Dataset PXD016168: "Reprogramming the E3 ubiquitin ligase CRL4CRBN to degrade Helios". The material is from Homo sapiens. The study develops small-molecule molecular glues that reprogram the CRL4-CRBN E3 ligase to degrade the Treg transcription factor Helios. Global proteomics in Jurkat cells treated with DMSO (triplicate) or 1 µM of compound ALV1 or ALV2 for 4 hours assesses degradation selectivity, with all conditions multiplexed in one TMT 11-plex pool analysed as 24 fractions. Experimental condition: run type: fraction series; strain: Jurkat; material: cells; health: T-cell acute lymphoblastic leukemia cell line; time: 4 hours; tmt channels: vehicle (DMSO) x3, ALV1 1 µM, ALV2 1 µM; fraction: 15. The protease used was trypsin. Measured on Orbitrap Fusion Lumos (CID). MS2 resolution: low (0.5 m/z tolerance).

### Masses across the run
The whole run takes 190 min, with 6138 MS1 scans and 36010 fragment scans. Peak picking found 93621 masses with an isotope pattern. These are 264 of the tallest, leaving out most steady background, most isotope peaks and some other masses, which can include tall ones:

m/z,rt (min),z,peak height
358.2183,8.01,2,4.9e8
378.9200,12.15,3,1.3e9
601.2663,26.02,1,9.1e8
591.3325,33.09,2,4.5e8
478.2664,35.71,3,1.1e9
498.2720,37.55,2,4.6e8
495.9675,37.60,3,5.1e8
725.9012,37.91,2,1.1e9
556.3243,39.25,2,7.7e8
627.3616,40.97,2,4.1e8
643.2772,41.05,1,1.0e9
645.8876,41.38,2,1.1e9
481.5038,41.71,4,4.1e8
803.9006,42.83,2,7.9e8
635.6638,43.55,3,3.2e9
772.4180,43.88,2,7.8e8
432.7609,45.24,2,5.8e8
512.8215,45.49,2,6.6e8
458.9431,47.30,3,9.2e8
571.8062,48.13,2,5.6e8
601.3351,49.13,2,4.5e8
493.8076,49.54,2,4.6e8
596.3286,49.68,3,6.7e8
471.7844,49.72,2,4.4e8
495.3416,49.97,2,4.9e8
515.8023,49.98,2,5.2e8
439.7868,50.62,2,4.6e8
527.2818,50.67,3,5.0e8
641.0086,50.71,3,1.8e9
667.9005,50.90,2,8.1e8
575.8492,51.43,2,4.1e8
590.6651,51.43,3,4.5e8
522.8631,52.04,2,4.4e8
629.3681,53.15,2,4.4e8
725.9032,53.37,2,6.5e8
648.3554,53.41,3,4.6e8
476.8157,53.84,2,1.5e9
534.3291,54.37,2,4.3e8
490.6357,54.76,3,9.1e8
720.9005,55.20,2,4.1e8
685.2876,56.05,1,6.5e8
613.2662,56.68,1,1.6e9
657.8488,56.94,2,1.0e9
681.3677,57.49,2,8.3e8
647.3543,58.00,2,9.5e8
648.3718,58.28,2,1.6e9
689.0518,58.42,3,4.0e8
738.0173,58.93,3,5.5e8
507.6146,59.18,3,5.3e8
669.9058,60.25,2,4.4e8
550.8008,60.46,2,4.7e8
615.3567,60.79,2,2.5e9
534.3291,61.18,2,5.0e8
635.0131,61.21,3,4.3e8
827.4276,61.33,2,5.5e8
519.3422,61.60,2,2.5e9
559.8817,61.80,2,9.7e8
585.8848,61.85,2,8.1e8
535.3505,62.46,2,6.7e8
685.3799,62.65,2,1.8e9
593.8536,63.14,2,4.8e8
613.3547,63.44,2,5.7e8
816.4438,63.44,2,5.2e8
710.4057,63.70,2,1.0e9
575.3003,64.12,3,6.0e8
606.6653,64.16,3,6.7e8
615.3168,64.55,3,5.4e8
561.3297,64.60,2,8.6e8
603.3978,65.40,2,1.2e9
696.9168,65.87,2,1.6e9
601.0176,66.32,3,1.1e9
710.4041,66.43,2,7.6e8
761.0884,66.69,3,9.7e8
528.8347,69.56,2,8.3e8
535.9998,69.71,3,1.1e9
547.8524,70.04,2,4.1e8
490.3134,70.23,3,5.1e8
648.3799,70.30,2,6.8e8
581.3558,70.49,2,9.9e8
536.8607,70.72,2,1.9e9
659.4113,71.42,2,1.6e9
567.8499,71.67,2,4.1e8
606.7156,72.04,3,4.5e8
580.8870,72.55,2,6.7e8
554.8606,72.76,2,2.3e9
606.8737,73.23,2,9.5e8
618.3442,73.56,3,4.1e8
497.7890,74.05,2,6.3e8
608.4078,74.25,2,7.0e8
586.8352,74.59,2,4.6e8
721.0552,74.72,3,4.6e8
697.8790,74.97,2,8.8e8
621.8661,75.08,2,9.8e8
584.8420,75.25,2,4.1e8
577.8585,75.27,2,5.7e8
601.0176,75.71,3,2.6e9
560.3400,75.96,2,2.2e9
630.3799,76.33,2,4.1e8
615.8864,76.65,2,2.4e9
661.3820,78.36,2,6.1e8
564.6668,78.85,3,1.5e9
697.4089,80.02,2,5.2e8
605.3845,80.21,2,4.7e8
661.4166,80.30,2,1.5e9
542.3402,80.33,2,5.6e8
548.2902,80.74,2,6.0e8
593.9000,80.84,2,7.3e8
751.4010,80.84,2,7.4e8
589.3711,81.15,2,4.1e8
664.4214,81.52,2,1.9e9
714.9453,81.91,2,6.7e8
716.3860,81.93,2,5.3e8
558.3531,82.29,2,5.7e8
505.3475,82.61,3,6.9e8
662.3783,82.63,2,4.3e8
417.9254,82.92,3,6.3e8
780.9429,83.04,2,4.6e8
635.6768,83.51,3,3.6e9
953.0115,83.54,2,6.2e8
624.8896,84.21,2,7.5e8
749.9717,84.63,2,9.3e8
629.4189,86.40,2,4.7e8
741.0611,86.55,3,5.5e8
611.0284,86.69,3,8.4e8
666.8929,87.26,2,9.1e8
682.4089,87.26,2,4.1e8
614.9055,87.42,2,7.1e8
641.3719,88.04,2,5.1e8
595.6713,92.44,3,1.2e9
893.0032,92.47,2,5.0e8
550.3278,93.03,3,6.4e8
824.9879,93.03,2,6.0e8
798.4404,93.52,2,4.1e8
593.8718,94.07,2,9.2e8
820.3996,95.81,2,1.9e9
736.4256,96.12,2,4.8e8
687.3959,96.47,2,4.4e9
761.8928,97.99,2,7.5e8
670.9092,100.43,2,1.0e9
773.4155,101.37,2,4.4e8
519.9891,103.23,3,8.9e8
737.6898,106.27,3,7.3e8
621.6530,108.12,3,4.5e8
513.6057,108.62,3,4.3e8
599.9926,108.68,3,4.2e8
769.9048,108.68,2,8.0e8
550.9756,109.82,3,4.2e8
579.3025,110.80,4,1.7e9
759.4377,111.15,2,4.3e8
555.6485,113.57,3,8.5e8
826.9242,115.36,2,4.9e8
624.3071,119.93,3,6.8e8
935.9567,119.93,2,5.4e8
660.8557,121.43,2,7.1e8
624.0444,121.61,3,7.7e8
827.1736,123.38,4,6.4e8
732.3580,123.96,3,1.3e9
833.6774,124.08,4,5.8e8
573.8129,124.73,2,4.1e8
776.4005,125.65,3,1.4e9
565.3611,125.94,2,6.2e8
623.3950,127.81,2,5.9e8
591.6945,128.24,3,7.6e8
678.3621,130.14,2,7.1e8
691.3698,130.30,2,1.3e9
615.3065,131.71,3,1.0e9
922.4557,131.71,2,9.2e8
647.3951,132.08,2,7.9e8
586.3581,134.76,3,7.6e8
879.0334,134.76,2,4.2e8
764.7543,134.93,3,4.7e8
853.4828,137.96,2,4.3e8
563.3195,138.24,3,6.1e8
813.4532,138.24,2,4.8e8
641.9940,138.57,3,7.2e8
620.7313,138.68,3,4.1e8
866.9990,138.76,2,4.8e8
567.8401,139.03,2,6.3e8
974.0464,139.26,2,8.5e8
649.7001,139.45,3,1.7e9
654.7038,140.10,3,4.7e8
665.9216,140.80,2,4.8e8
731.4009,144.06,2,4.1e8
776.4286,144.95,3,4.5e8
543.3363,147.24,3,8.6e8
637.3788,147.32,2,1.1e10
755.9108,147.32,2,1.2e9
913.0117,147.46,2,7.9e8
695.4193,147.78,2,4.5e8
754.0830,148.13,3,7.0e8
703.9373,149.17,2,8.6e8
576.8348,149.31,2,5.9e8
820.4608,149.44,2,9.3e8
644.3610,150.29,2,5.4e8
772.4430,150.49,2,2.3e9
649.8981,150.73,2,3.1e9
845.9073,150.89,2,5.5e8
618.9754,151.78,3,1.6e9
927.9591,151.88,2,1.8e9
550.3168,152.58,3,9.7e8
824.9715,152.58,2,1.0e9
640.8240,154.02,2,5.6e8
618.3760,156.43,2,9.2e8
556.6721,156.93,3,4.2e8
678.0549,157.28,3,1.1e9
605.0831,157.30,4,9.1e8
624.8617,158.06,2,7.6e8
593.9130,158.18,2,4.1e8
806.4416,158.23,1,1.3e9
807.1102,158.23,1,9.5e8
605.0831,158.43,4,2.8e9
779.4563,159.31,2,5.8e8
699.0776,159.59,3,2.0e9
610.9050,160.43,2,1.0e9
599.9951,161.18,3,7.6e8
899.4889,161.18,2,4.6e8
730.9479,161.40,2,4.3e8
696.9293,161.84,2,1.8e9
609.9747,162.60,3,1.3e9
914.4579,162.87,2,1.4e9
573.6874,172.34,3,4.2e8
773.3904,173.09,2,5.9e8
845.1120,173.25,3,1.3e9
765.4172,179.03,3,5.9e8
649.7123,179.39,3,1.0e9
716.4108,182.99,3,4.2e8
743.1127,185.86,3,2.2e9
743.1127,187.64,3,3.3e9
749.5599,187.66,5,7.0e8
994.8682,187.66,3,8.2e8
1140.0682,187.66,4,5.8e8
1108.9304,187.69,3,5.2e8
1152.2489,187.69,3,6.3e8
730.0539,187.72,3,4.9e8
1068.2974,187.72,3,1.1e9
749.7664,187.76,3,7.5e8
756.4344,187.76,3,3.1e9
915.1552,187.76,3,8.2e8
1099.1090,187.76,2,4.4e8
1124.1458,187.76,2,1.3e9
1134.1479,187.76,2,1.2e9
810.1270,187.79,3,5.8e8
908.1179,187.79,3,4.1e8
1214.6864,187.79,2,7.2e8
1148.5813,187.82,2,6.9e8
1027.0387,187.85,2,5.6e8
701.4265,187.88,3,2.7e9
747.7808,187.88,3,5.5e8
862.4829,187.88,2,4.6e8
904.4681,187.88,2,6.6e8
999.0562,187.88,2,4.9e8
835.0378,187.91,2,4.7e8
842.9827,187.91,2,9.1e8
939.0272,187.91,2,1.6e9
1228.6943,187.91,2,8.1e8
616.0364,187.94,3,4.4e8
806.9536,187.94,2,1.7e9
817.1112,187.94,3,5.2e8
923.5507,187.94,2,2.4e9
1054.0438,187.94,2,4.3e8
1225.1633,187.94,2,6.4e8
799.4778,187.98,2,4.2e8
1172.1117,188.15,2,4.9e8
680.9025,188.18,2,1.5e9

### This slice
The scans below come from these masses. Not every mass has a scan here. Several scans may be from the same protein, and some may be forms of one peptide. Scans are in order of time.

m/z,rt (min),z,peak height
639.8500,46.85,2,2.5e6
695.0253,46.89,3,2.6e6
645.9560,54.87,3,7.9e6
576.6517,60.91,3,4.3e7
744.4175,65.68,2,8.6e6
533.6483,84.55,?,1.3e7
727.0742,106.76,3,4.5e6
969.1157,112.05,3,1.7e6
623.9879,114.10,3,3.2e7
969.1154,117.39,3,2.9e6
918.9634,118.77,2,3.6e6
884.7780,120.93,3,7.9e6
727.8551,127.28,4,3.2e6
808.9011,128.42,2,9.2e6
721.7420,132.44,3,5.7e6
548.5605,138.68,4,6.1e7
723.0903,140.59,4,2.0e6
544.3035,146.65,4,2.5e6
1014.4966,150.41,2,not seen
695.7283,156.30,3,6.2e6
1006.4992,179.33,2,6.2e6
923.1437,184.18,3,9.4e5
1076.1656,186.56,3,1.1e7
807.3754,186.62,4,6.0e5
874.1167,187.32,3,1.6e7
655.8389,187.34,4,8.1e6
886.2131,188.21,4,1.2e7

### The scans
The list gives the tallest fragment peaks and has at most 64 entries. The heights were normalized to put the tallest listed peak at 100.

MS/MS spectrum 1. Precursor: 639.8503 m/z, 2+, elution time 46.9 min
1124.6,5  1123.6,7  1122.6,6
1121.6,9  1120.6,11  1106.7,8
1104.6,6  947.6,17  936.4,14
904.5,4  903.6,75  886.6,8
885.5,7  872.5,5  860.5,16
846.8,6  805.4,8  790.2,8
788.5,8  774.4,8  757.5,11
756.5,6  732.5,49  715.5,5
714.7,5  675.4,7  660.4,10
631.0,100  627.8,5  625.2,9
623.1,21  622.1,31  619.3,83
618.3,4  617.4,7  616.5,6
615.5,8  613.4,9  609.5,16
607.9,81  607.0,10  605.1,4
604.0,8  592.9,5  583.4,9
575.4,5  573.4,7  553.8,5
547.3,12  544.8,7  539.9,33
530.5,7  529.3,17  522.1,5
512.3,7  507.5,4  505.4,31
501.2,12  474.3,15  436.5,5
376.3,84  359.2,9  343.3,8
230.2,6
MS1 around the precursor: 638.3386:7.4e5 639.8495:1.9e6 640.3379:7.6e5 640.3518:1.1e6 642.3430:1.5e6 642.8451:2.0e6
Leading candidate: LSMSQLNEK(tmt)
Assignment confidence: 99%
Other possibilities: none found
Source protein: ATP-dependent RNA helicase A (DHX9, Q08211)
Peak annotations: 376.3 -> y1; 505.4 -> y2; 619.3 -> y3; 732.5 -> y4; 860.5 -> y5; 947.6 -> y6; 474.3 -> y6++; 539.9 -> y7++; 583.4 -> y8++; 547.3 -> b5; 660.4 -> b6; 774.4 -> b7; 903.6 -> b8; 359.2 -> y1-NH3; 529.3 -> b5-H2O; 756.5 -> b7-H2O; 757.5 -> b7-NH3; 885.5 -> b8-H2O; 886.6 -> b8-NH3; 631.0 -> precursor-H2O++; 904.5 -> b8 isotope

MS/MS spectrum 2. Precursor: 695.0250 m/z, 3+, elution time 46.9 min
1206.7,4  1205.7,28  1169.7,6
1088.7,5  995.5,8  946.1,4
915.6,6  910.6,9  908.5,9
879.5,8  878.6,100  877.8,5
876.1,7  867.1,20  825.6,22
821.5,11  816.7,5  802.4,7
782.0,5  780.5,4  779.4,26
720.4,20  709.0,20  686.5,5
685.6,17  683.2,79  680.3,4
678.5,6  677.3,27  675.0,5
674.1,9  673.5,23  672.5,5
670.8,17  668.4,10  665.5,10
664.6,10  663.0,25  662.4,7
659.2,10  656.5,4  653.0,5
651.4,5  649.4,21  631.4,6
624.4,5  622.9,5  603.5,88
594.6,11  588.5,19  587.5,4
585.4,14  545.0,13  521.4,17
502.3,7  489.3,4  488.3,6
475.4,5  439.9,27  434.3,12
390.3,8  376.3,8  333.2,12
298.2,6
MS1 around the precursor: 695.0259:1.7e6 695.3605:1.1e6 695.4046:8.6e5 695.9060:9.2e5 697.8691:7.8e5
Leading candidate: (tmt)-ASNYNVPLSSTAQSTSAR
Assignment confidence: 99%
Other possibilities: none found
Source protein: Trinucleotide repeat-containing gene 6A protein (TNRC6A, Q8NDV7)
Peak annotations: 333.2 -> y3; 434.3 -> y4; 521.4 -> y5; 649.4 -> y6; 720.4 -> y7; 821.5 -> y8; 908.5 -> y9; 995.5 -> y10; 1205.7 -> y12; 603.5 -> y12++; 653.0 -> y13++; 502.3 -> b3; 665.5 -> b4; 779.4 -> b5; 390.3 -> b5++; 878.6 -> b6; 439.9 -> b6++; 1088.7 -> b8; 545.0 -> b8++; 588.5 -> b9++; 782.0 -> b13++; 825.6 -> b14++; 876.1 -> b15++; 631.4 -> y6-H2O; 594.6 -> y12-H2O++; 622.9 -> b10-H2O++; 673.5 -> b11-H2O++; 709.0 -> b12-H2O++; 867.1 -> b15-H2O++; 910.6 -> b16-H2O++; 946.1 -> b17-H2O++; 780.5 -> b5 isotope; 879.5 -> b6 isotope; 1206.7 -> y12 isotope

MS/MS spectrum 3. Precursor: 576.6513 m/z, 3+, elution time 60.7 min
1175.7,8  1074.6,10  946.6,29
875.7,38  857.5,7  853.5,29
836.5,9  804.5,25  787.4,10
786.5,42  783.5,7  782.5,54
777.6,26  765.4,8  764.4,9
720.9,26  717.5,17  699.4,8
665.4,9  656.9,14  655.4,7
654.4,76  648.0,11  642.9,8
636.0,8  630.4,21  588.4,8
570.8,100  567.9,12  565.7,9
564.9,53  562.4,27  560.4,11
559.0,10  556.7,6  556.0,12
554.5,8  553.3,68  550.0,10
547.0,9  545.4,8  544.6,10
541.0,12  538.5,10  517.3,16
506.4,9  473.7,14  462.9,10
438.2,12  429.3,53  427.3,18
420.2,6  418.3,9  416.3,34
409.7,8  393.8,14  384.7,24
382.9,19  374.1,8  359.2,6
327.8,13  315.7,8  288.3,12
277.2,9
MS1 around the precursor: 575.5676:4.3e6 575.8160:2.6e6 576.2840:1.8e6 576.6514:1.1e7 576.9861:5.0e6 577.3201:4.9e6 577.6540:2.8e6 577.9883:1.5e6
Leading candidate: (tmt)-WTLSSAAQTHQLR
Assignment confidence: 99%
Other possibilities: none found
Source protein: GEM-interacting protein (GMIP, Q9P107)
Peak annotations: 288.3 -> y2; 553.3 -> y4; 277.2 -> y4++; 654.4 -> y5; 327.8 -> y5++; 782.5 -> y6; 853.5 -> y7; 427.3 -> y7++; 462.9 -> y8++; 506.4 -> y9++; 550.0 -> y10++; 517.3 -> b2; 630.4 -> b3; 717.5 -> b4; 359.2 -> b4++; 804.5 -> b5; 875.7 -> b6; 946.6 -> b7; 473.7 -> b7++; 1074.6 -> b8; 1175.7 -> b9; 588.4 -> b9++; 720.9 -> b11++; 777.6 -> b12++; 382.9 -> y6-H2O++; 836.5 -> y7-NH3; 418.3 -> y7-H2O++; 541.0 -> y10-H2O++; 699.4 -> b4-H2O; 786.5 -> b5-H2O; 857.5 -> b6-H2O; 429.3 -> b6-H2O++; 416.3 -> y3 or b1; 438.2 -> b6++ or y12+++; 648.0 -> b10-H2O++ or y12-H2O++; 656.9 -> y12++ or b10++; 570.8 -> precursor-H2O+++; 554.5 -> y4 isotope; 655.4 -> y5 isotope; 783.5 -> y6 isotope; 787.4 -> b5-H2O isotope

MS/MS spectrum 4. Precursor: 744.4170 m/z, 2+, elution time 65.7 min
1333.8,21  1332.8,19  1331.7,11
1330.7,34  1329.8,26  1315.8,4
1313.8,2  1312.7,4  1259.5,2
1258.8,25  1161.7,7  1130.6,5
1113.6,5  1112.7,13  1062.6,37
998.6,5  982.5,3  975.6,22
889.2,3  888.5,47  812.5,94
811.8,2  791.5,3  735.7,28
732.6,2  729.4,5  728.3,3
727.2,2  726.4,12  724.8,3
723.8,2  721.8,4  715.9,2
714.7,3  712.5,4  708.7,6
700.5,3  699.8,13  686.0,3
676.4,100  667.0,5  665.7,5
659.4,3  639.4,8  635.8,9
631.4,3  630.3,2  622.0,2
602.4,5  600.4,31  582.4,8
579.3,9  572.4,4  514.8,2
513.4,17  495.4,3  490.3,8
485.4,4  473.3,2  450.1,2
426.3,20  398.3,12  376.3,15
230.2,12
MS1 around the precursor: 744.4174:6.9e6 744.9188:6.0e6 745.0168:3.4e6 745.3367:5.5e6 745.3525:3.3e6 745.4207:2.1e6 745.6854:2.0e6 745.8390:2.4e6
Leading candidate: (tmt)-PVSSPDWNK(tmt)
Assignment confidence: 99%
Other possibilities: none found
Source protein: Trinucleotide repeat-containing gene 6A protein (TNRC6A, Q8NDV7)
Peak annotations: 376.3 -> y1; 490.3 -> y2; 676.4 -> y3; 791.5 -> y4; 888.5 -> y5; 975.6 -> y6; 1062.6 -> y7; 1161.7 -> y8; 426.3 -> b2; 513.4 -> b3; 600.4 -> b4; 812.5 -> b6; 998.6 -> b7; 1112.7 -> b8; 473.3 -> y2-NH3; 659.4 -> y3-NH3; 495.4 -> b3-H2O; 582.4 -> b4-H2O; 398.3 -> a2; 485.4 -> a3; 735.7 -> precursor-H2O++; 1113.6 -> b8 isotope

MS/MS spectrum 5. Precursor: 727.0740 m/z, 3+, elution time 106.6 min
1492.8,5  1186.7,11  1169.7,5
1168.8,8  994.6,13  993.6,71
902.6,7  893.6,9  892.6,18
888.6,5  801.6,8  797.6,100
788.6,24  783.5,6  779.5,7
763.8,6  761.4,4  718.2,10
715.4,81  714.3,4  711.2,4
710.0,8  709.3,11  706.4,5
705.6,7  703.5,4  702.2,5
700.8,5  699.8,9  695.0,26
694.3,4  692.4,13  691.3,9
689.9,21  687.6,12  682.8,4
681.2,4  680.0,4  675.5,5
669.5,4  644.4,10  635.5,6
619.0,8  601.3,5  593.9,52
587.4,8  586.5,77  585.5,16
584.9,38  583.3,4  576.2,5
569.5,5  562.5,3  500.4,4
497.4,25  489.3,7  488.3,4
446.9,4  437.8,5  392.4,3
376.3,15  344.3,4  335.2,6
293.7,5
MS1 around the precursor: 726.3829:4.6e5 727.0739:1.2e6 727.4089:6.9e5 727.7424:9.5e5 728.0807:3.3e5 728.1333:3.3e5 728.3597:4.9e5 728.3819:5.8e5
Leading candidate: (tmt)-M(ox)TTISLTPSNSNTPLK(tmt)
Assignment confidence: 99%
Other possibilities: none found
Source protein: DNA-binding protein RFX7 (RFX7, Q2KHR2)
Peak annotations: 376.3 -> y1; 489.3 -> y2; 586.5 -> y3; 293.7 -> y3++; 687.6 -> y4; 344.3 -> y4++; 801.6 -> y5; 888.6 -> y6; 1186.7 -> y9; 593.9 -> y9++; 644.4 -> y10++; 692.4 -> b4; 779.5 -> b5; 892.6 -> b6; 993.6 -> b7; 497.4 -> b7++; 689.9 -> b11++; 1492.8 -> b12; 797.6 -> b13++; 569.5 -> y3-NH3; 669.5 -> y4-H2O; 783.5 -> y5-H2O; 1168.8 -> y9-H2O; 584.9 -> y9-H2O++; 635.5 -> y10-H2O++; 761.4 -> b5-H2O; 788.6 -> b13-H2O++; 587.4 -> y3 isotope; 893.6 -> b6 isotope; 994.6 -> b7 isotope

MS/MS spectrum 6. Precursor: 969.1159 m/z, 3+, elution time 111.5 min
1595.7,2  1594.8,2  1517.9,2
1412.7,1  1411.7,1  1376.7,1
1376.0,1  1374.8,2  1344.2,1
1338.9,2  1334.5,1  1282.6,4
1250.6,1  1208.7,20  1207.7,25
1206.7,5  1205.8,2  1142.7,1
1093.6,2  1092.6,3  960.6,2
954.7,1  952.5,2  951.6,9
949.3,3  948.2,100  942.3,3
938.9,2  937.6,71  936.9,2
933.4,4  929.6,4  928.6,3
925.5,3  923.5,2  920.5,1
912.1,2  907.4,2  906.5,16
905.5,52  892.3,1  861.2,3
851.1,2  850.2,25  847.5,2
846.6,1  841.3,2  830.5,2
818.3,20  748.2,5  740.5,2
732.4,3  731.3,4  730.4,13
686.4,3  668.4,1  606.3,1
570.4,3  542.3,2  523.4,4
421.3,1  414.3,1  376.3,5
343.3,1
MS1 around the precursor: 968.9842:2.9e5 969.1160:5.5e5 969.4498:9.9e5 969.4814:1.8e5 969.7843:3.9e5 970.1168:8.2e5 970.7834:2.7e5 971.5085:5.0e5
Leading candidate: (tmt)-LAQC(cam)QVYDMRPETDPQSM(ox)FGMR
Assignment confidence: 50%
Other possibilities: (tmt)-LAQC(cam)QVYDMRPETDPQSMFGM(ox)R [40%]
The peaks do not settle the modification site.
Source protein: Nuclear pore complex protein Nup205 (NUP205, Q92621)
Peak annotations under the best match: 1411.7 -> y12; 523.4 -> y13+++; 850.2 -> y14++; 929.6 -> b6; 1092.6 -> b7; 1207.7 -> b8; 748.2 -> b10++; 861.2 -> b12++; 951.6 -> y8-H2O; 952.5 -> y8-H2O isotope; 1093.6 -> b7 isotope; 1208.7 -> b8 isotope; 1412.7 -> y12 isotope

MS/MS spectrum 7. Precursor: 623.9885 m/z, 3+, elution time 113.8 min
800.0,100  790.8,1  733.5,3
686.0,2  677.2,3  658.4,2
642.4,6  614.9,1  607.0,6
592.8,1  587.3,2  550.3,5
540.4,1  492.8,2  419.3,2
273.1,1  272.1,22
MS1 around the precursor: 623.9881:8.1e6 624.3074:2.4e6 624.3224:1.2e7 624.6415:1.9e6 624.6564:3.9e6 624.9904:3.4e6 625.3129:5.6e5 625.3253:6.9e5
Leading candidate: (tmt)-NPVHC(cam)FDLASLDPR
Assignment confidence: 99%
Other possibilities: none found
Source protein: Ribosomal RNA-processing protein 8 (RRP8, O43159)
Peak annotations: 272.1 -> y2; 658.4 -> y6; 550.3 -> b7++; 607.0 -> b8++; 642.4 -> b9++; 800.0 -> b12++; 733.5 -> b11-H2O++

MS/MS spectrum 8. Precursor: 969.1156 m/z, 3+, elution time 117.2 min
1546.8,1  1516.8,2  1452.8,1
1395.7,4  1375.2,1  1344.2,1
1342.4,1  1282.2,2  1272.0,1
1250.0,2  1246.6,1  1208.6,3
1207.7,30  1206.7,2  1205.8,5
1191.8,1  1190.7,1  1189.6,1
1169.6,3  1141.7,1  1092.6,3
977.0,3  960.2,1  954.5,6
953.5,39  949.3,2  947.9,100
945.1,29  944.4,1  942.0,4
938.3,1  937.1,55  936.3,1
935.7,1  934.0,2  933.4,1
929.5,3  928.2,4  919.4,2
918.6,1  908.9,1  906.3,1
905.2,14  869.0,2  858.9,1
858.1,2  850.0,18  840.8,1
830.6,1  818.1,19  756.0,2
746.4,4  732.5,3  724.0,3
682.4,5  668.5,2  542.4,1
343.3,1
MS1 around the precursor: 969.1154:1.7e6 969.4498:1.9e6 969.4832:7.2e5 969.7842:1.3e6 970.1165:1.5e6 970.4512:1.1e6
Leading candidate: (tmt)-LAQC(cam)QVYDM(ox)RPETDPQSMFGMR
Assignment confidence: 99%
Other possibilities: none found
Source protein: Nuclear pore complex protein Nup205 (NUP205, Q92621)
Peak annotations: 953.5 -> y8; 1169.6 -> y10; 1395.7 -> y12; 850.0 -> y14++; 929.5 -> b6; 1092.6 -> b7; 1207.7 -> b8; 756.0 -> b10++; 977.0 -> b14++; 954.5 -> y8 isotope; 1208.6 -> b8 isotope

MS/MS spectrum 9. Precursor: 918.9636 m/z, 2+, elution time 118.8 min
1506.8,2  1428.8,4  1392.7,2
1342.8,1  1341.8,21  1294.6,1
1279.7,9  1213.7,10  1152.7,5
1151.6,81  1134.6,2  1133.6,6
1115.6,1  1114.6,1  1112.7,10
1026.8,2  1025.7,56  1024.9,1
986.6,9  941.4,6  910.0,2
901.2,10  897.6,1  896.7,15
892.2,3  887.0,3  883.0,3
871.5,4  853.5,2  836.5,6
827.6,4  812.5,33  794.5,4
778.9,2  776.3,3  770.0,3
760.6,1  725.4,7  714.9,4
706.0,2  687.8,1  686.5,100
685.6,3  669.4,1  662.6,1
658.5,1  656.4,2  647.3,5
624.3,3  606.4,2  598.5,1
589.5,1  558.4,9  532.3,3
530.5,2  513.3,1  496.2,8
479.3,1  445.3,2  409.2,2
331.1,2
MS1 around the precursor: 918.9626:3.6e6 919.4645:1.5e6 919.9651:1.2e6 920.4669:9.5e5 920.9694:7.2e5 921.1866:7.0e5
Leading candidate: (tmt)-TNLQPLESTQSQDF
Assignment confidence: 99%
Other possibilities: none found
Source protein: DNA replication complex GINS protein PSF2 (GINS2, Q9Y248)
Peak annotations: 409.2 -> y3; 496.2 -> y4; 624.3 -> y5; 725.4 -> y6; 812.5 -> y7; 941.4 -> y8; 1151.6 -> y10; 1279.7 -> y11; 445.3 -> b2; 558.4 -> b3; 686.5 -> b4; 896.7 -> b6; 1025.7 -> b7; 1112.7 -> b8; 1213.7 -> b9; 1341.8 -> b10; 1428.8 -> b11; 794.5 -> y7-H2O; 1133.6 -> y10-H2O; 897.6 -> b6 isotope; 1026.8 -> b7 isotope; 1152.7 -> y10 isotope; 1342.8 -> b10 isotope

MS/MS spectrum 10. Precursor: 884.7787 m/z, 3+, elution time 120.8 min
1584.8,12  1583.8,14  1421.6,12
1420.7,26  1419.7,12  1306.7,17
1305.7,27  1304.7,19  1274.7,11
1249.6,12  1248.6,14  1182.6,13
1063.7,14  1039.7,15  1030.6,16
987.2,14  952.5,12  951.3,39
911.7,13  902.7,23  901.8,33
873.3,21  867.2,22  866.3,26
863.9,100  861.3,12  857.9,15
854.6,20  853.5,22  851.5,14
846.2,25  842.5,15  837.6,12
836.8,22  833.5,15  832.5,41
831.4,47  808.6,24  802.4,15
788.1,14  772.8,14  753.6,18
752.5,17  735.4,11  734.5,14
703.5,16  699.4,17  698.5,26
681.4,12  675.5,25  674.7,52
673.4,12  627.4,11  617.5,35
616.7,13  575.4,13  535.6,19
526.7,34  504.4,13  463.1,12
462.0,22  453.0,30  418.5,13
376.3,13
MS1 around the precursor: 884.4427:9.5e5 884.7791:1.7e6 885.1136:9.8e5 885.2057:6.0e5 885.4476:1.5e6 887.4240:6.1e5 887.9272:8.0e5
Leading candidate: (tmt)-VTGEADVEFATHEDAVAAM(ox)SK(tmt)
Assignment confidence: 85%
Other possibilities: anything else [15%]
Source protein: Heterogeneous nuclear ribonucleoprotein H (HNRNPH1, P31943)
Peak annotations: 376.3 -> y1; 681.4 -> y4; 752.5 -> y5; 851.5 -> y6; 462.0 -> y7++; 802.4 -> b6; 1030.6 -> b8; 1248.6 -> b10; 808.6 -> b13++; 866.3 -> b14++; 901.8 -> b15++; 951.3 -> b16++; 1249.6 -> b10 isotope

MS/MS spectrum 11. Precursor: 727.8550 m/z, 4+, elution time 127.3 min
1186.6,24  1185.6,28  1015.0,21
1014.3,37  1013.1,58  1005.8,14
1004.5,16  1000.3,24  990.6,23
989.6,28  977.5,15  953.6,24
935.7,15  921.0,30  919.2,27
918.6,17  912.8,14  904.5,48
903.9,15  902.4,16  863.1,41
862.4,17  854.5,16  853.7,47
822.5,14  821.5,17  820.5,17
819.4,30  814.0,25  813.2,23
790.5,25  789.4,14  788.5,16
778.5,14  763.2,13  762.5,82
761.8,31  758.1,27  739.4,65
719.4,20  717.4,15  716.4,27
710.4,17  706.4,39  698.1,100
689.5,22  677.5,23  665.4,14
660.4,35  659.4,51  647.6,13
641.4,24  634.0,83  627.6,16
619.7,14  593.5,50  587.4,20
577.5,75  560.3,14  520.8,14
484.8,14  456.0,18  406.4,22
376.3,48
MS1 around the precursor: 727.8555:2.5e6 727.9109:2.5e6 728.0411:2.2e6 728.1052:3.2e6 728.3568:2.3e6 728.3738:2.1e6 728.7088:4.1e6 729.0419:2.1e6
Leading candidate: (tmt)-VNGSSHVENIQGAGGSPVSWEHFFH
Assignment confidence: 99%
Other possibilities: none found
Source protein: Nuclear pore complex protein Nup205 (NUP205, Q92621)
Peak annotations: 716.4 -> y5; 902.4 -> y6; 989.6 -> y7; 1185.6 -> y9; 593.5 -> y9++; 665.4 -> y11++; 758.1 -> y14++; 935.7 -> y17++; 1000.3 -> y18++; 406.4 -> b6++; 456.0 -> b7++; 577.5 -> b9++; 634.0 -> b10++; 698.1 -> b11++; 761.8 -> b13++; 790.5 -> b14++; 862.4 -> b16++; 853.7 -> b16-H2O++; 587.4 -> y4 or b4; 717.4 -> y5 isotope; 1186.6 -> y9 isotope

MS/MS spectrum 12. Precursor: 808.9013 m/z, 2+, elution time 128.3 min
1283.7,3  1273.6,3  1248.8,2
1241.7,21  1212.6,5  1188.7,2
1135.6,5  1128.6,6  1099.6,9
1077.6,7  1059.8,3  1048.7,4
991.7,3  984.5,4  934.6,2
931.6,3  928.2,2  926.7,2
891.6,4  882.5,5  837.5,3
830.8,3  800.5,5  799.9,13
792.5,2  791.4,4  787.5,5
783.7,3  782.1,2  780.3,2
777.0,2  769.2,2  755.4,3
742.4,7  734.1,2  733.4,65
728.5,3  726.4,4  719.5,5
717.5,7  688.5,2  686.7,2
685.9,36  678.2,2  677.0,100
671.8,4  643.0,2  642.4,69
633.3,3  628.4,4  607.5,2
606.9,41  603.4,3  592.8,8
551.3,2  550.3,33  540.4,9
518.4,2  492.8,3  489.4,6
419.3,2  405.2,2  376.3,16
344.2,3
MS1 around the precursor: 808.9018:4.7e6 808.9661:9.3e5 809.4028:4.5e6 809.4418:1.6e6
Relative to scan 7, this peptide measures about 253.16 Da lighter. Recurring here: that scan's b7++, b8++ and b9++. Moved by the same mass: that scan's y6 to 405.2 (y4 here).
Leading candidate: (tmt)-NPVHC(cam)FDLASLD
Assignment confidence: 99%
Other possibilities: none found
Source protein: Ribosomal RNA-processing protein 8 (RRP8, O43159)
Peak annotations: 405.2 -> y4; 633.3 -> y6; 1077.6 -> y9; 1273.6 -> y11; 344.2 -> b1; 540.4 -> b3; 837.5 -> b5; 984.5 -> b6; 1099.6 -> b7; 550.3 -> b7++; 1212.6 -> b8; 606.9 -> b8++; 1283.7 -> b9; 642.4 -> b9++; 685.9 -> b10++; 799.9 -> precursor-H2O++

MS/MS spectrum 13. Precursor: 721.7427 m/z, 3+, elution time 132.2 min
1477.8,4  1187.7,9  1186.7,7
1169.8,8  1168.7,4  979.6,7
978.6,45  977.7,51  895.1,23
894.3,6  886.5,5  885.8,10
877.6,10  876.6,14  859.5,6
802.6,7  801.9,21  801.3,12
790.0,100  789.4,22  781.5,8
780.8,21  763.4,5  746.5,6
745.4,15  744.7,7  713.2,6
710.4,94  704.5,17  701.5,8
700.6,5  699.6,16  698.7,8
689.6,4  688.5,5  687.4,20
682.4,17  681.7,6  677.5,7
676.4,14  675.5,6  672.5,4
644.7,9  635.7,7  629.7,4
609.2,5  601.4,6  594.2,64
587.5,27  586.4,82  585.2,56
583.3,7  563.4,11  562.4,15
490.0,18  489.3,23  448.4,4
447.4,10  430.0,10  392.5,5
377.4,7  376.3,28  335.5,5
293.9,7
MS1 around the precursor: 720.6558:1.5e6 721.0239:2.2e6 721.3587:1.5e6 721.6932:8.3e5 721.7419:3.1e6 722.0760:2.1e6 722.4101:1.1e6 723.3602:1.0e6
Relative to scan 5, this peptide measures about 15.99 Da lighter. Recurring here: scan 5's y1, y2, y3, y3++, y4, y9, y9++ and y10++. Moved by the same mass, divided by the ion's charge: scan 5's b4 to 676.4, b5 to 763.4, b6 to 876.6, b7 to 977.7, b11++ to 682.4.
Leading candidate: (tmt)-MTTISLTPSNSNTPLK(tmt)
Assignment confidence: 99%
Other possibilities: none found
Source protein: DNA-binding protein RFX7 (RFX7, Q2KHR2)
Peak annotations: 376.3 -> y1; 489.3 -> y2; 586.4 -> y3; 293.9 -> y3++; 687.4 -> y4; 1186.7 -> y9; 594.2 -> y9++; 644.7 -> y10++; 744.7 -> y12++; 801.3 -> y13++; 676.4 -> b4; 763.4 -> b5; 876.6 -> b6; 977.7 -> b7; 682.4 -> b11++; 789.4 -> b13++; 1168.7 -> y9-H2O; 1169.8 -> y9-NH3; 745.4 -> b5-H2O; 780.8 -> b13-H2O++; 885.8 -> b15-H2O++; 377.4 -> y1 isotope; 587.5 -> y3 isotope; 677.5 -> b4 isotope; 688.5 -> y4 isotope; 746.5 -> b5-H2O isotope

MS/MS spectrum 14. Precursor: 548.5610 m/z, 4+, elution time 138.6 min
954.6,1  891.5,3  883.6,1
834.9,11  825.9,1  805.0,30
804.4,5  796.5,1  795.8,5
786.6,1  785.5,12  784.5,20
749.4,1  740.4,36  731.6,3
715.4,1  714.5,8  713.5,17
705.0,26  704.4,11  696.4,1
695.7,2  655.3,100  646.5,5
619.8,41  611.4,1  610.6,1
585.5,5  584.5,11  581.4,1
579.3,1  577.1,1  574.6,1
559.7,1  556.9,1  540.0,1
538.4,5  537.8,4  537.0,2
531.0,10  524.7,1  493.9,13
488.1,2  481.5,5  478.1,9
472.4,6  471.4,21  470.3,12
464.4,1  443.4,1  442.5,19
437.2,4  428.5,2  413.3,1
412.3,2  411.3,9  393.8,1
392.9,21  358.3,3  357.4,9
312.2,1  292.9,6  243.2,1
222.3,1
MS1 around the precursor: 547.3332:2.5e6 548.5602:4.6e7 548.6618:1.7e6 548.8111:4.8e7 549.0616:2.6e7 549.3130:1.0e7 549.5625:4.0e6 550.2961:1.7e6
Leading candidate: (tmt)-QILEAVAYLHENGIVHR
Assignment confidence: 99%
Other possibilities: none found
Source protein: Calcium/calmodulin-dependent protein kinase type IV (CAMK4, Q16566)
Peak annotations: 411.3 -> y3; 481.5 -> y8++; 537.8 -> y9++; 619.8 -> y10++; 655.3 -> y11++; 437.2 -> y11+++; 704.4 -> y12++; 470.3 -> y12+++; 493.9 -> y13+++; 804.4 -> y14++; 537.0 -> y14+++; 471.4 -> b2; 584.5 -> b3; 713.5 -> b4; 357.4 -> b4++; 784.5 -> b5; 392.9 -> b5++; 442.5 -> b6++; 478.1 -> b7++; 834.9 -> b13++; 412.3 -> y3 isotope; 585.5 -> b3 isotope; 714.5 -> b4 isotope; 785.5 -> b5 isotope

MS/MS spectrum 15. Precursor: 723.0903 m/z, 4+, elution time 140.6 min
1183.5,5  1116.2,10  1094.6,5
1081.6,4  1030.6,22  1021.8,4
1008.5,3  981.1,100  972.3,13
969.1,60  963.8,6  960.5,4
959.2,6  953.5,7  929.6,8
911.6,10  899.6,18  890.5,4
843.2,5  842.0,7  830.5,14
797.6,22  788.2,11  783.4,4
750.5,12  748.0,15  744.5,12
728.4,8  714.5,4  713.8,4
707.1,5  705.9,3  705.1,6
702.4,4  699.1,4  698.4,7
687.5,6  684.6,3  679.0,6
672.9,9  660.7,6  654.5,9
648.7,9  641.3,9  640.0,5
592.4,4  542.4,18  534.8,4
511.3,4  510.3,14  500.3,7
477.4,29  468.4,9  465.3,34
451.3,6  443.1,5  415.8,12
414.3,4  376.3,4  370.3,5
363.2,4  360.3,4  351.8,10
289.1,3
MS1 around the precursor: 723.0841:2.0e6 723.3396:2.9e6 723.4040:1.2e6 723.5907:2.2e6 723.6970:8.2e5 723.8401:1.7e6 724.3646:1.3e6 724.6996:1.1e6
Compared with scan 8, this peptide measures about 15.99 Da lighter. Recurring here: scan 8's b6 and y8. Moved by the same mass, divided by the ion's charge: that scan's b10++ to 748.0, b14++ to 969.1, y14++ to 842.0.
Leading candidate: (tmt)-LAQC(cam)QVYDMRPETDPQSMFGMR
Assignment confidence: 99%
Other possibilities: none found
Source protein: Nuclear pore complex protein Nup205 (NUP205, Q92621)
Peak annotations: 363.2 -> y3; 510.3 -> y4; 641.3 -> y5; 728.4 -> y6; 953.5 -> y8; 477.4 -> y8++; 534.8 -> y9++; 698.4 -> y12++; 842.0 -> y14++; 899.6 -> y15++; 981.1 -> y16++; 654.5 -> y16+++; 1030.6 -> y17++; 1094.6 -> y18++; 414.3 -> b2; 542.4 -> b3; 702.4 -> b4; 351.8 -> b4++; 830.5 -> b5; 415.8 -> b5++; 929.6 -> b6; 465.3 -> b6++; 748.0 -> b10++; 969.1 -> b14++; 1081.6 -> b16++; 1116.2 -> b17-H2O++; 911.6 -> b13++ or b6-H2O; 511.3 -> y4 isotope

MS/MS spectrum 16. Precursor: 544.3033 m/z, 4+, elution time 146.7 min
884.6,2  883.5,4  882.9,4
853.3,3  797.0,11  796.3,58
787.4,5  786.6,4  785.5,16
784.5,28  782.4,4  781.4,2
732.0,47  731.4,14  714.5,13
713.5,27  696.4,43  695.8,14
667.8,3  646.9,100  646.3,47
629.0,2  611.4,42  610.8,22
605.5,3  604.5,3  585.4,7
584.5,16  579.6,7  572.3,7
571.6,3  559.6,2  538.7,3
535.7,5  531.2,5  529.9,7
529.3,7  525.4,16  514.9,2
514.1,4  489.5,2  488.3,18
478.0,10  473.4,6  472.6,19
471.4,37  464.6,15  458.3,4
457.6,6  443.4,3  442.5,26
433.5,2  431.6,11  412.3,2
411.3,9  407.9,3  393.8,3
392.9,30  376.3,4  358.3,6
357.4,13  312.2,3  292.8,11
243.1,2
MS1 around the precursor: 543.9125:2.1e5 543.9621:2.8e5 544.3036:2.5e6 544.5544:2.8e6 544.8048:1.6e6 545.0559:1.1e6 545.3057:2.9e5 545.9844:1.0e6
Against scan 14, the neutral mass is about 17.03 Da lighter. The peaks in common include that scan's b3, b4, b4++, b5, b5++, b6++, b7++ and y3. Shifted by that mass, divided by the ion's charge: scan 14's y9++ to 529.3, y10++ to 610.8, y11++ to 646.3, y11+++ to 431.6, y12++ to 695.8.
Leading candidate: (tmt)-QILEAVAYLHEN(-nh3)GIVHR
Assignment confidence: 65%
Other possibilities: anything else [35%]
Source protein: Calcium/calmodulin-dependent protein kinase type IV (CAMK4, Q16566), if the peptide is right
Peak annotations: 312.2 -> y2; 411.3 -> y3; 529.3 -> y9++; 610.8 -> y10++; 646.3 -> y11++; 431.6 -> y11+++; 695.8 -> y12++; 731.4 -> y13++; 488.3 -> y13+++; 796.3 -> y14++; 471.4 -> b2; 584.5 -> b3; 292.8 -> b3++; 713.5 -> b4; 357.4 -> b4++; 784.5 -> b5; 392.9 -> b5++; 883.5 -> b6; 442.5 -> b6++; 478.0 -> b7++; 464.6 -> y12+++ or y8-NH3++; 412.3 -> y3 isotope; 585.4 -> b3 isotope; 714.5 -> b4 isotope; 785.5 -> b5 isotope; 884.6 -> b6 isotope

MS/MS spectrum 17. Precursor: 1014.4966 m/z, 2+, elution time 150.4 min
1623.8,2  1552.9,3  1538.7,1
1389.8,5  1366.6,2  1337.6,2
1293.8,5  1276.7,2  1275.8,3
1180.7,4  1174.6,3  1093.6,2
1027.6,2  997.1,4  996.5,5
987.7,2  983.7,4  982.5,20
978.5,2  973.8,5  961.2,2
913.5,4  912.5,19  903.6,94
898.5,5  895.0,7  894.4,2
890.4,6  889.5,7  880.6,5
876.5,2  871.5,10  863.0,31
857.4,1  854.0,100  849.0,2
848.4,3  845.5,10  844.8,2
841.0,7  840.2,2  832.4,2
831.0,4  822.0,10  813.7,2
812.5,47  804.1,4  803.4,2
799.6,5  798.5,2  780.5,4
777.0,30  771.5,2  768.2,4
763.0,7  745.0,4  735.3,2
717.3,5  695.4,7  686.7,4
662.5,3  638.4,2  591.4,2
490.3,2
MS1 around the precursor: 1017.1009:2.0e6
Leading candidate: (tmt)-LFTAHNNM(ox)TNYATVW
Assignment confidence: 99%
Other possibilities: none found
Source protein: ATP-dependent RNA helicase A (DHX9, Q08211)
Peak annotations: 1366.6 -> y11; 662.5 -> b4; 799.6 -> b5; 1174.6 -> b8; 1275.8 -> b9; 1389.8 -> b10; 1552.9 -> b11; 777.0 -> b11++; 1623.8 -> b12; 812.5 -> b12++; 863.0 -> b13++; 912.5 -> b14++; 903.6 -> b14-H2O++; 854.0 -> b13-H2O++ or y7; 1276.7 -> b9 isotope

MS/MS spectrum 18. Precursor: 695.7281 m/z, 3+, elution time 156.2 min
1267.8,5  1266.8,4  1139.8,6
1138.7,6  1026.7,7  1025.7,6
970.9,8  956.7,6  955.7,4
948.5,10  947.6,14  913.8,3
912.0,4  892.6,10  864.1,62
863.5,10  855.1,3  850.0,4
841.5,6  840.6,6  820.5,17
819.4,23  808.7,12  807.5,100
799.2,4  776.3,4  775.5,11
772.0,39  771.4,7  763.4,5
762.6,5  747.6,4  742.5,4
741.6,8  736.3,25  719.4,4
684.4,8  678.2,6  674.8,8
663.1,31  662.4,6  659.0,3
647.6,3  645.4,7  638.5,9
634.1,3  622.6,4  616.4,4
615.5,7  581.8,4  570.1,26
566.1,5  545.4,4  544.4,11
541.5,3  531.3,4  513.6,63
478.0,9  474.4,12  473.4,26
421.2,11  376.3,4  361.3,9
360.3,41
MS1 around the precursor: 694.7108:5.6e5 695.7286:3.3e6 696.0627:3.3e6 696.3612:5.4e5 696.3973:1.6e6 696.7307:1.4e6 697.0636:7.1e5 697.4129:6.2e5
Leading candidate: (tmt)-VLVAEVNALQGM(ox)AAIGQR
Assignment confidence: 99%
Other possibilities: none found
Source protein: Nuclear pore complex protein Nup205 (NUP205, Q92621)
Peak annotations: 360.3 -> y3; 473.4 -> y4; 544.4 -> y5; 615.5 -> y6; 819.4 -> y8; 947.6 -> y9; 541.5 -> b3; 741.6 -> b5; 840.6 -> b6; 478.0 -> b7++; 1025.7 -> b8; 1138.7 -> b9; 570.1 -> b9++; 1266.8 -> b10; 634.1 -> b10++; 736.3 -> b12++; 863.5 -> b15++; 513.6 -> a3 or b8++; 361.3 -> y3 isotope; 545.4 -> y5 isotope; 742.5 -> b5 isotope; 948.5 -> y9 isotope

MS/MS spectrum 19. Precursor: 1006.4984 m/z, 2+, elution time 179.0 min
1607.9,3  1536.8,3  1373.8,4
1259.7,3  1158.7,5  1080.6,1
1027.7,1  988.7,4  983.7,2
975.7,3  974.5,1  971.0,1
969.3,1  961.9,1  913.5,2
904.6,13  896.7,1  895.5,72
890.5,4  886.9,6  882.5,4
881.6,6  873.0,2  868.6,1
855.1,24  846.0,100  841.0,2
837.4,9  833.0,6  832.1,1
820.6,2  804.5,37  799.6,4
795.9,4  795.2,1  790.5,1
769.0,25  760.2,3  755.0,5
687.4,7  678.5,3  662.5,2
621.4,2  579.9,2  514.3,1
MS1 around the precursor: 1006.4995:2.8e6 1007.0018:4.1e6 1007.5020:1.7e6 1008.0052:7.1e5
Against scan 17, the neutral mass is about 16.00 Da lighter. The peaks in common include scan 17's b5. Moved by the same mass, divided by the ion's charge: scan 17's b8 to 1158.7, b9 to 1259.7, b10 to 1373.8, b11 to 1536.8, b11++ to 769.0.
Leading candidate: (tmt)-LFTAHNNMTNYATVW
Assignment confidence: 99%
Other possibilities: none found
Source protein: ATP-dependent RNA helicase A (DHX9, Q08211)
Peak annotations: 799.6 -> b5; 913.5 -> b6; 1027.7 -> b7; 1158.7 -> b8; 1259.7 -> b9; 1373.8 -> b10; 687.4 -> b10++; 1536.8 -> b11; 769.0 -> b11++; 1607.9 -> b12; 804.5 -> b12++; 855.1 -> b13++; 904.6 -> b14++; 837.4 -> y7-NH3; 895.5 -> b6-H2O; 846.0 -> b13-H2O++

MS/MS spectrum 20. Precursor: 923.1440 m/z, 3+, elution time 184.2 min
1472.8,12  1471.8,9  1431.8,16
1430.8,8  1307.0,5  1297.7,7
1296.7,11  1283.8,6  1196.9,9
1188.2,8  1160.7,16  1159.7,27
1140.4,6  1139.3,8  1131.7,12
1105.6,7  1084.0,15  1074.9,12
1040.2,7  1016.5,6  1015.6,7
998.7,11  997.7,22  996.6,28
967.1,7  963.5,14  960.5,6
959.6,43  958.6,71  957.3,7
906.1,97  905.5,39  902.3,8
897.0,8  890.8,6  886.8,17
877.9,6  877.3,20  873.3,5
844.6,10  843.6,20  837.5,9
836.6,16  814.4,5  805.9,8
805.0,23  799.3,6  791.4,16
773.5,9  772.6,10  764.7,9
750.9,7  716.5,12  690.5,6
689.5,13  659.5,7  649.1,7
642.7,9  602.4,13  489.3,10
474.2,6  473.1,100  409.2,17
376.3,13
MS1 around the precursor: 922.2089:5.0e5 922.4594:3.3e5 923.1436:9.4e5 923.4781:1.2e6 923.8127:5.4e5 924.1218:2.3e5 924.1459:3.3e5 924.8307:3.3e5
Leading candidate: (tmt)-MLQGLAN(deam)GPQC(cam)AHYC(cam)FSLLK(tmt)
Assignment confidence: 95%
Other possibilities: none found
Source protein: Nuclear pore complex protein Nup205 (NUP205, Q92621)
Peak annotations: 376.3 -> y1; 489.3 -> y2; 689.5 -> y4; 836.6 -> y5; 996.6 -> y6; 1159.7 -> y7; 1296.7 -> y8; 649.1 -> y8++; 764.7 -> y10++; 877.3 -> y12++; 905.5 -> y13++; 642.7 -> y14+++; 659.5 -> b4; 772.6 -> b5; 843.6 -> b6; 958.6 -> b7; 1015.6 -> b8; 1471.8 -> b12; 805.0 -> b13++; 886.8 -> b14++; 1040.2 -> b16++; 1196.9 -> b19++; 602.4 -> b3 or y3; 1084.0 -> y17++ or b17++; 690.5 -> y4 isotope; 837.5 -> y5 isotope; 844.6 -> b6 isotope; 959.6 -> b7 isotope; 997.7 -> y6 isotope; 1160.7 -> y7 isotope; 1297.7 -> y8 isotope

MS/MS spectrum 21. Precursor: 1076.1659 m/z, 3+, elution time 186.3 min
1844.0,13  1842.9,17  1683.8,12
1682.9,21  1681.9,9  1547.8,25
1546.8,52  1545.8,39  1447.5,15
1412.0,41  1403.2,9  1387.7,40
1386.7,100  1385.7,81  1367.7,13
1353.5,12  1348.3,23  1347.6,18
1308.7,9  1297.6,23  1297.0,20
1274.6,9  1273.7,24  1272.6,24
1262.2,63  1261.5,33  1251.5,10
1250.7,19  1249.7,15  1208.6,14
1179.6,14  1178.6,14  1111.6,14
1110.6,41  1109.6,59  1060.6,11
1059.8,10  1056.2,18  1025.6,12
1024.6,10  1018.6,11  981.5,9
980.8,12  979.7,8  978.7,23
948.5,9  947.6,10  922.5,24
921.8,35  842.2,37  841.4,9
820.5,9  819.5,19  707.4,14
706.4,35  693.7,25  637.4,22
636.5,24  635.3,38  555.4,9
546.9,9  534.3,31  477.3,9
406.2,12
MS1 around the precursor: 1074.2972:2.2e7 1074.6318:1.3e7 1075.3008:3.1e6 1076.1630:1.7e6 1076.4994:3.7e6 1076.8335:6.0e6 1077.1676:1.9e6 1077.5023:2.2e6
Leading candidate: (tmt)-ESSNFDSIYIC(cam)PSTFAC(cam)AQLATGAAC(cam)R
Assignment confidence: 99%
Other possibilities: none found
Source protein: Protein deacetylase HDAC6 (HDAC6, Q9UBN7)
Peak annotations: 406.2 -> y3; 477.3 -> y4; 534.3 -> y5; 635.3 -> y6; 706.4 -> y7; 819.5 -> y8; 947.6 -> y9; 1018.6 -> y10; 1178.6 -> y11; 1249.7 -> y12; 1681.9 -> y16; 841.4 -> y16++; 921.8 -> y17++; 1059.8 -> y19++; 1347.6 -> y24++; 1109.6 -> b8; 1272.6 -> b9; 1385.7 -> b10; 1545.8 -> b11; 1261.5 -> b20++; 1297.0 -> b21++; 1367.7 -> b10-H2O; 707.4 -> y7 isotope; 820.5 -> y8 isotope; 1110.6 -> b8 isotope; 1273.7 -> b9 isotope

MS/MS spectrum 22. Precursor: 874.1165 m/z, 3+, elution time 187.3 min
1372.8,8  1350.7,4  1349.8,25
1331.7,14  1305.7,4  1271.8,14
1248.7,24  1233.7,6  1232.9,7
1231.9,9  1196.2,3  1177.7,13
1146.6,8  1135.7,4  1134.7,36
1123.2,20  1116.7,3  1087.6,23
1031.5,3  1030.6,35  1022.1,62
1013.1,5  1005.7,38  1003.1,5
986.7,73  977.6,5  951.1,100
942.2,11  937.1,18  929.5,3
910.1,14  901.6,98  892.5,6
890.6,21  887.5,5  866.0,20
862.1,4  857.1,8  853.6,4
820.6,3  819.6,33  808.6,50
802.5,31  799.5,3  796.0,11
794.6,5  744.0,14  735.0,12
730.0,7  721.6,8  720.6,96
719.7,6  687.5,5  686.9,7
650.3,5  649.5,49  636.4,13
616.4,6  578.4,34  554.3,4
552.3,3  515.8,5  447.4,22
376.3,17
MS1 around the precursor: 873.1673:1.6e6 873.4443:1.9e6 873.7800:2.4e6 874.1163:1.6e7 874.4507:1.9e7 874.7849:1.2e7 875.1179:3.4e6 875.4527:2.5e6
Leading candidate: (tmt)-VTGEADVEFATHEDAVAAMAK(tmt)
Assignment confidence: 99%
Other possibilities: none found
Source protein: Heterogeneous nuclear ribonucleoprotein H2 (HNRNPH2, P55795)
Peak annotations: 376.3 -> y1; 447.4 -> y2; 578.4 -> y3; 649.5 -> y4; 720.6 -> y5; 819.6 -> y6; 890.6 -> y7; 1005.7 -> y8; 1134.7 -> y9; 1271.8 -> y10; 636.4 -> y10++; 1372.8 -> y11; 686.9 -> y11++; 796.0 -> y13++; 910.1 -> y15++; 1003.1 -> y17++; 1146.6 -> y20++; 616.4 -> b4; 687.5 -> b5; 802.5 -> b6; 1030.6 -> b8; 1177.7 -> b9; 1248.7 -> b10; 1349.8 -> b11; 744.0 -> b12++; 808.6 -> b13++; 866.0 -> b14++; 951.1 -> b16++; 986.7 -> b17++; 1022.1 -> b18++; 1123.2 -> b20++; 1116.7 -> y9-H2O; 1331.7 -> b11-H2O; 735.0 -> b12-H2O++; 799.5 -> b13-H2O++; 857.1 -> b14-H2O++; 892.5 -> b15-H2O++; 942.2 -> b16-H2O++; 977.6 -> b17-H2O++; 1013.1 -> b18-H2O++; 901.6 -> b7 or b15++; 650.3 -> y4 isotope; 721.6 -> y5 isotope; 820.6 -> y6 isotope; 1031.5 -> b8 isotope; 1135.7 -> y9 isotope; 1350.7 -> b11 isotope

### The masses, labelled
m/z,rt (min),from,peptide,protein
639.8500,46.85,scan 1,LSMSQLNEK(tmt),DHX9
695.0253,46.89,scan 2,(tmt)-ASNYNVPLSSTAQSTSAR,TNRC6A
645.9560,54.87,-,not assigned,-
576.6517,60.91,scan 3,(tmt)-WTLSSAAQTHQLR,GMIP
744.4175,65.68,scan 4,(tmt)-PVSSPDWNK(tmt),TNRC6A
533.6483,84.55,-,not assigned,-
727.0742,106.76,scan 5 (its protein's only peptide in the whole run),(tmt)-M(ox)TTISLTPSNSNTPLK(tmt),RFX7 (rests on one peptide)
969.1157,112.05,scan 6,(tmt)-LAQC(cam)QVYDMRPETDPQSM(ox)FGMR (site uncertain),NUP205
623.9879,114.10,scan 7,(tmt)-NPVHC(cam)FDLASLDPR,RRP8
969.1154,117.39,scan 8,(tmt)-LAQC(cam)QVYDM(ox)RPETDPQSMFGMR,NUP205
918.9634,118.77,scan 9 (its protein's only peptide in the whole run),(tmt)-TNLQPLESTQSQDF,GINS2 (rests on one peptide)
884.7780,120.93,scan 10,(tmt)-VTGEADVEFATHEDAVAAM(ox)SK(tmt),HNRNPH1
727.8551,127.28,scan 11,(tmt)-VNGSSHVENIQGAGGSPVSWEHFFH,NUP205
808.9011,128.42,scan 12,(tmt)-NPVHC(cam)FDLASLD,RRP8
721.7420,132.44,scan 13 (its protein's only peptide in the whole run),(tmt)-MTTISLTPSNSNTPLK(tmt),RFX7 (rests on one peptide)
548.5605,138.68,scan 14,(tmt)-QILEAVAYLHENGIVHR,CAMK4
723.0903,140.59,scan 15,(tmt)-LAQC(cam)QVYDMRPETDPQSMFGMR,NUP205
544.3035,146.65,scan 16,(tmt)-QILEAVAYLHEN(-nh3)GIVHR (uncertain),"CAMK4, if the peptide is right"
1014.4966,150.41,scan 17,(tmt)-LFTAHNNM(ox)TNYATVW,DHX9
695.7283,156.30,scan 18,(tmt)-VLVAEVNALQGM(ox)AAIGQR,NUP205
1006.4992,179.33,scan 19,(tmt)-LFTAHNNMTNYATVW,DHX9
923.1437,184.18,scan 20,(tmt)-MLQGLAN(deam)GPQC(cam)AHYC(cam)FSLLK(tmt),NUP205
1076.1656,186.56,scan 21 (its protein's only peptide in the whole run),(tmt)-ESSNFDSIYIC(cam)PSTFAC(cam)AQLATGAAC(cam)R,HDAC6 (rests on one peptide)
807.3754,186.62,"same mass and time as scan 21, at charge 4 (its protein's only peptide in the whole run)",(tmt)-ESSNFDSIYIC(cam)PSTFAC(cam)AQLATGAAC(cam)R,HDAC6 (rests on one peptide)
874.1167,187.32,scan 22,(tmt)-VTGEADVEFATHEDAVAAMAK(tmt),HNRNPH2
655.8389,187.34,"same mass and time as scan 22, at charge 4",(tmt)-VTGEADVEFATHEDAVAAMAK(tmt),HNRNPH2
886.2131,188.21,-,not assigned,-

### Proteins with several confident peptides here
- Scans 1, 17 and 19: 2 peptides of ATP-dependent RNA helicase A (DHX9, Q08211). These scans cover residues 622-630 and 738-752 of its 1270 residues.
- Scans 2 and 4: 2 peptides of Trinucleotide repeat-containing gene 6A protein (TNRC6A, Q8NDV7). These scans cover residues 940-948 and 1678-1695 of its 1962 residues.
- Scans 6, 8, 11, 15, 18 and 20: 4 peptides of Nuclear pore complex protein Nup205 (NUP205, Q92621). These scans cover residues 516-560, 1235-1252 and 1582-1603 of its 2012 residues.
- Scans 7 and 12: 2 peptides of Ribosomal RNA-processing protein 8 (RRP8, O43159). These scans cover residues 328-341 of its 456 residues.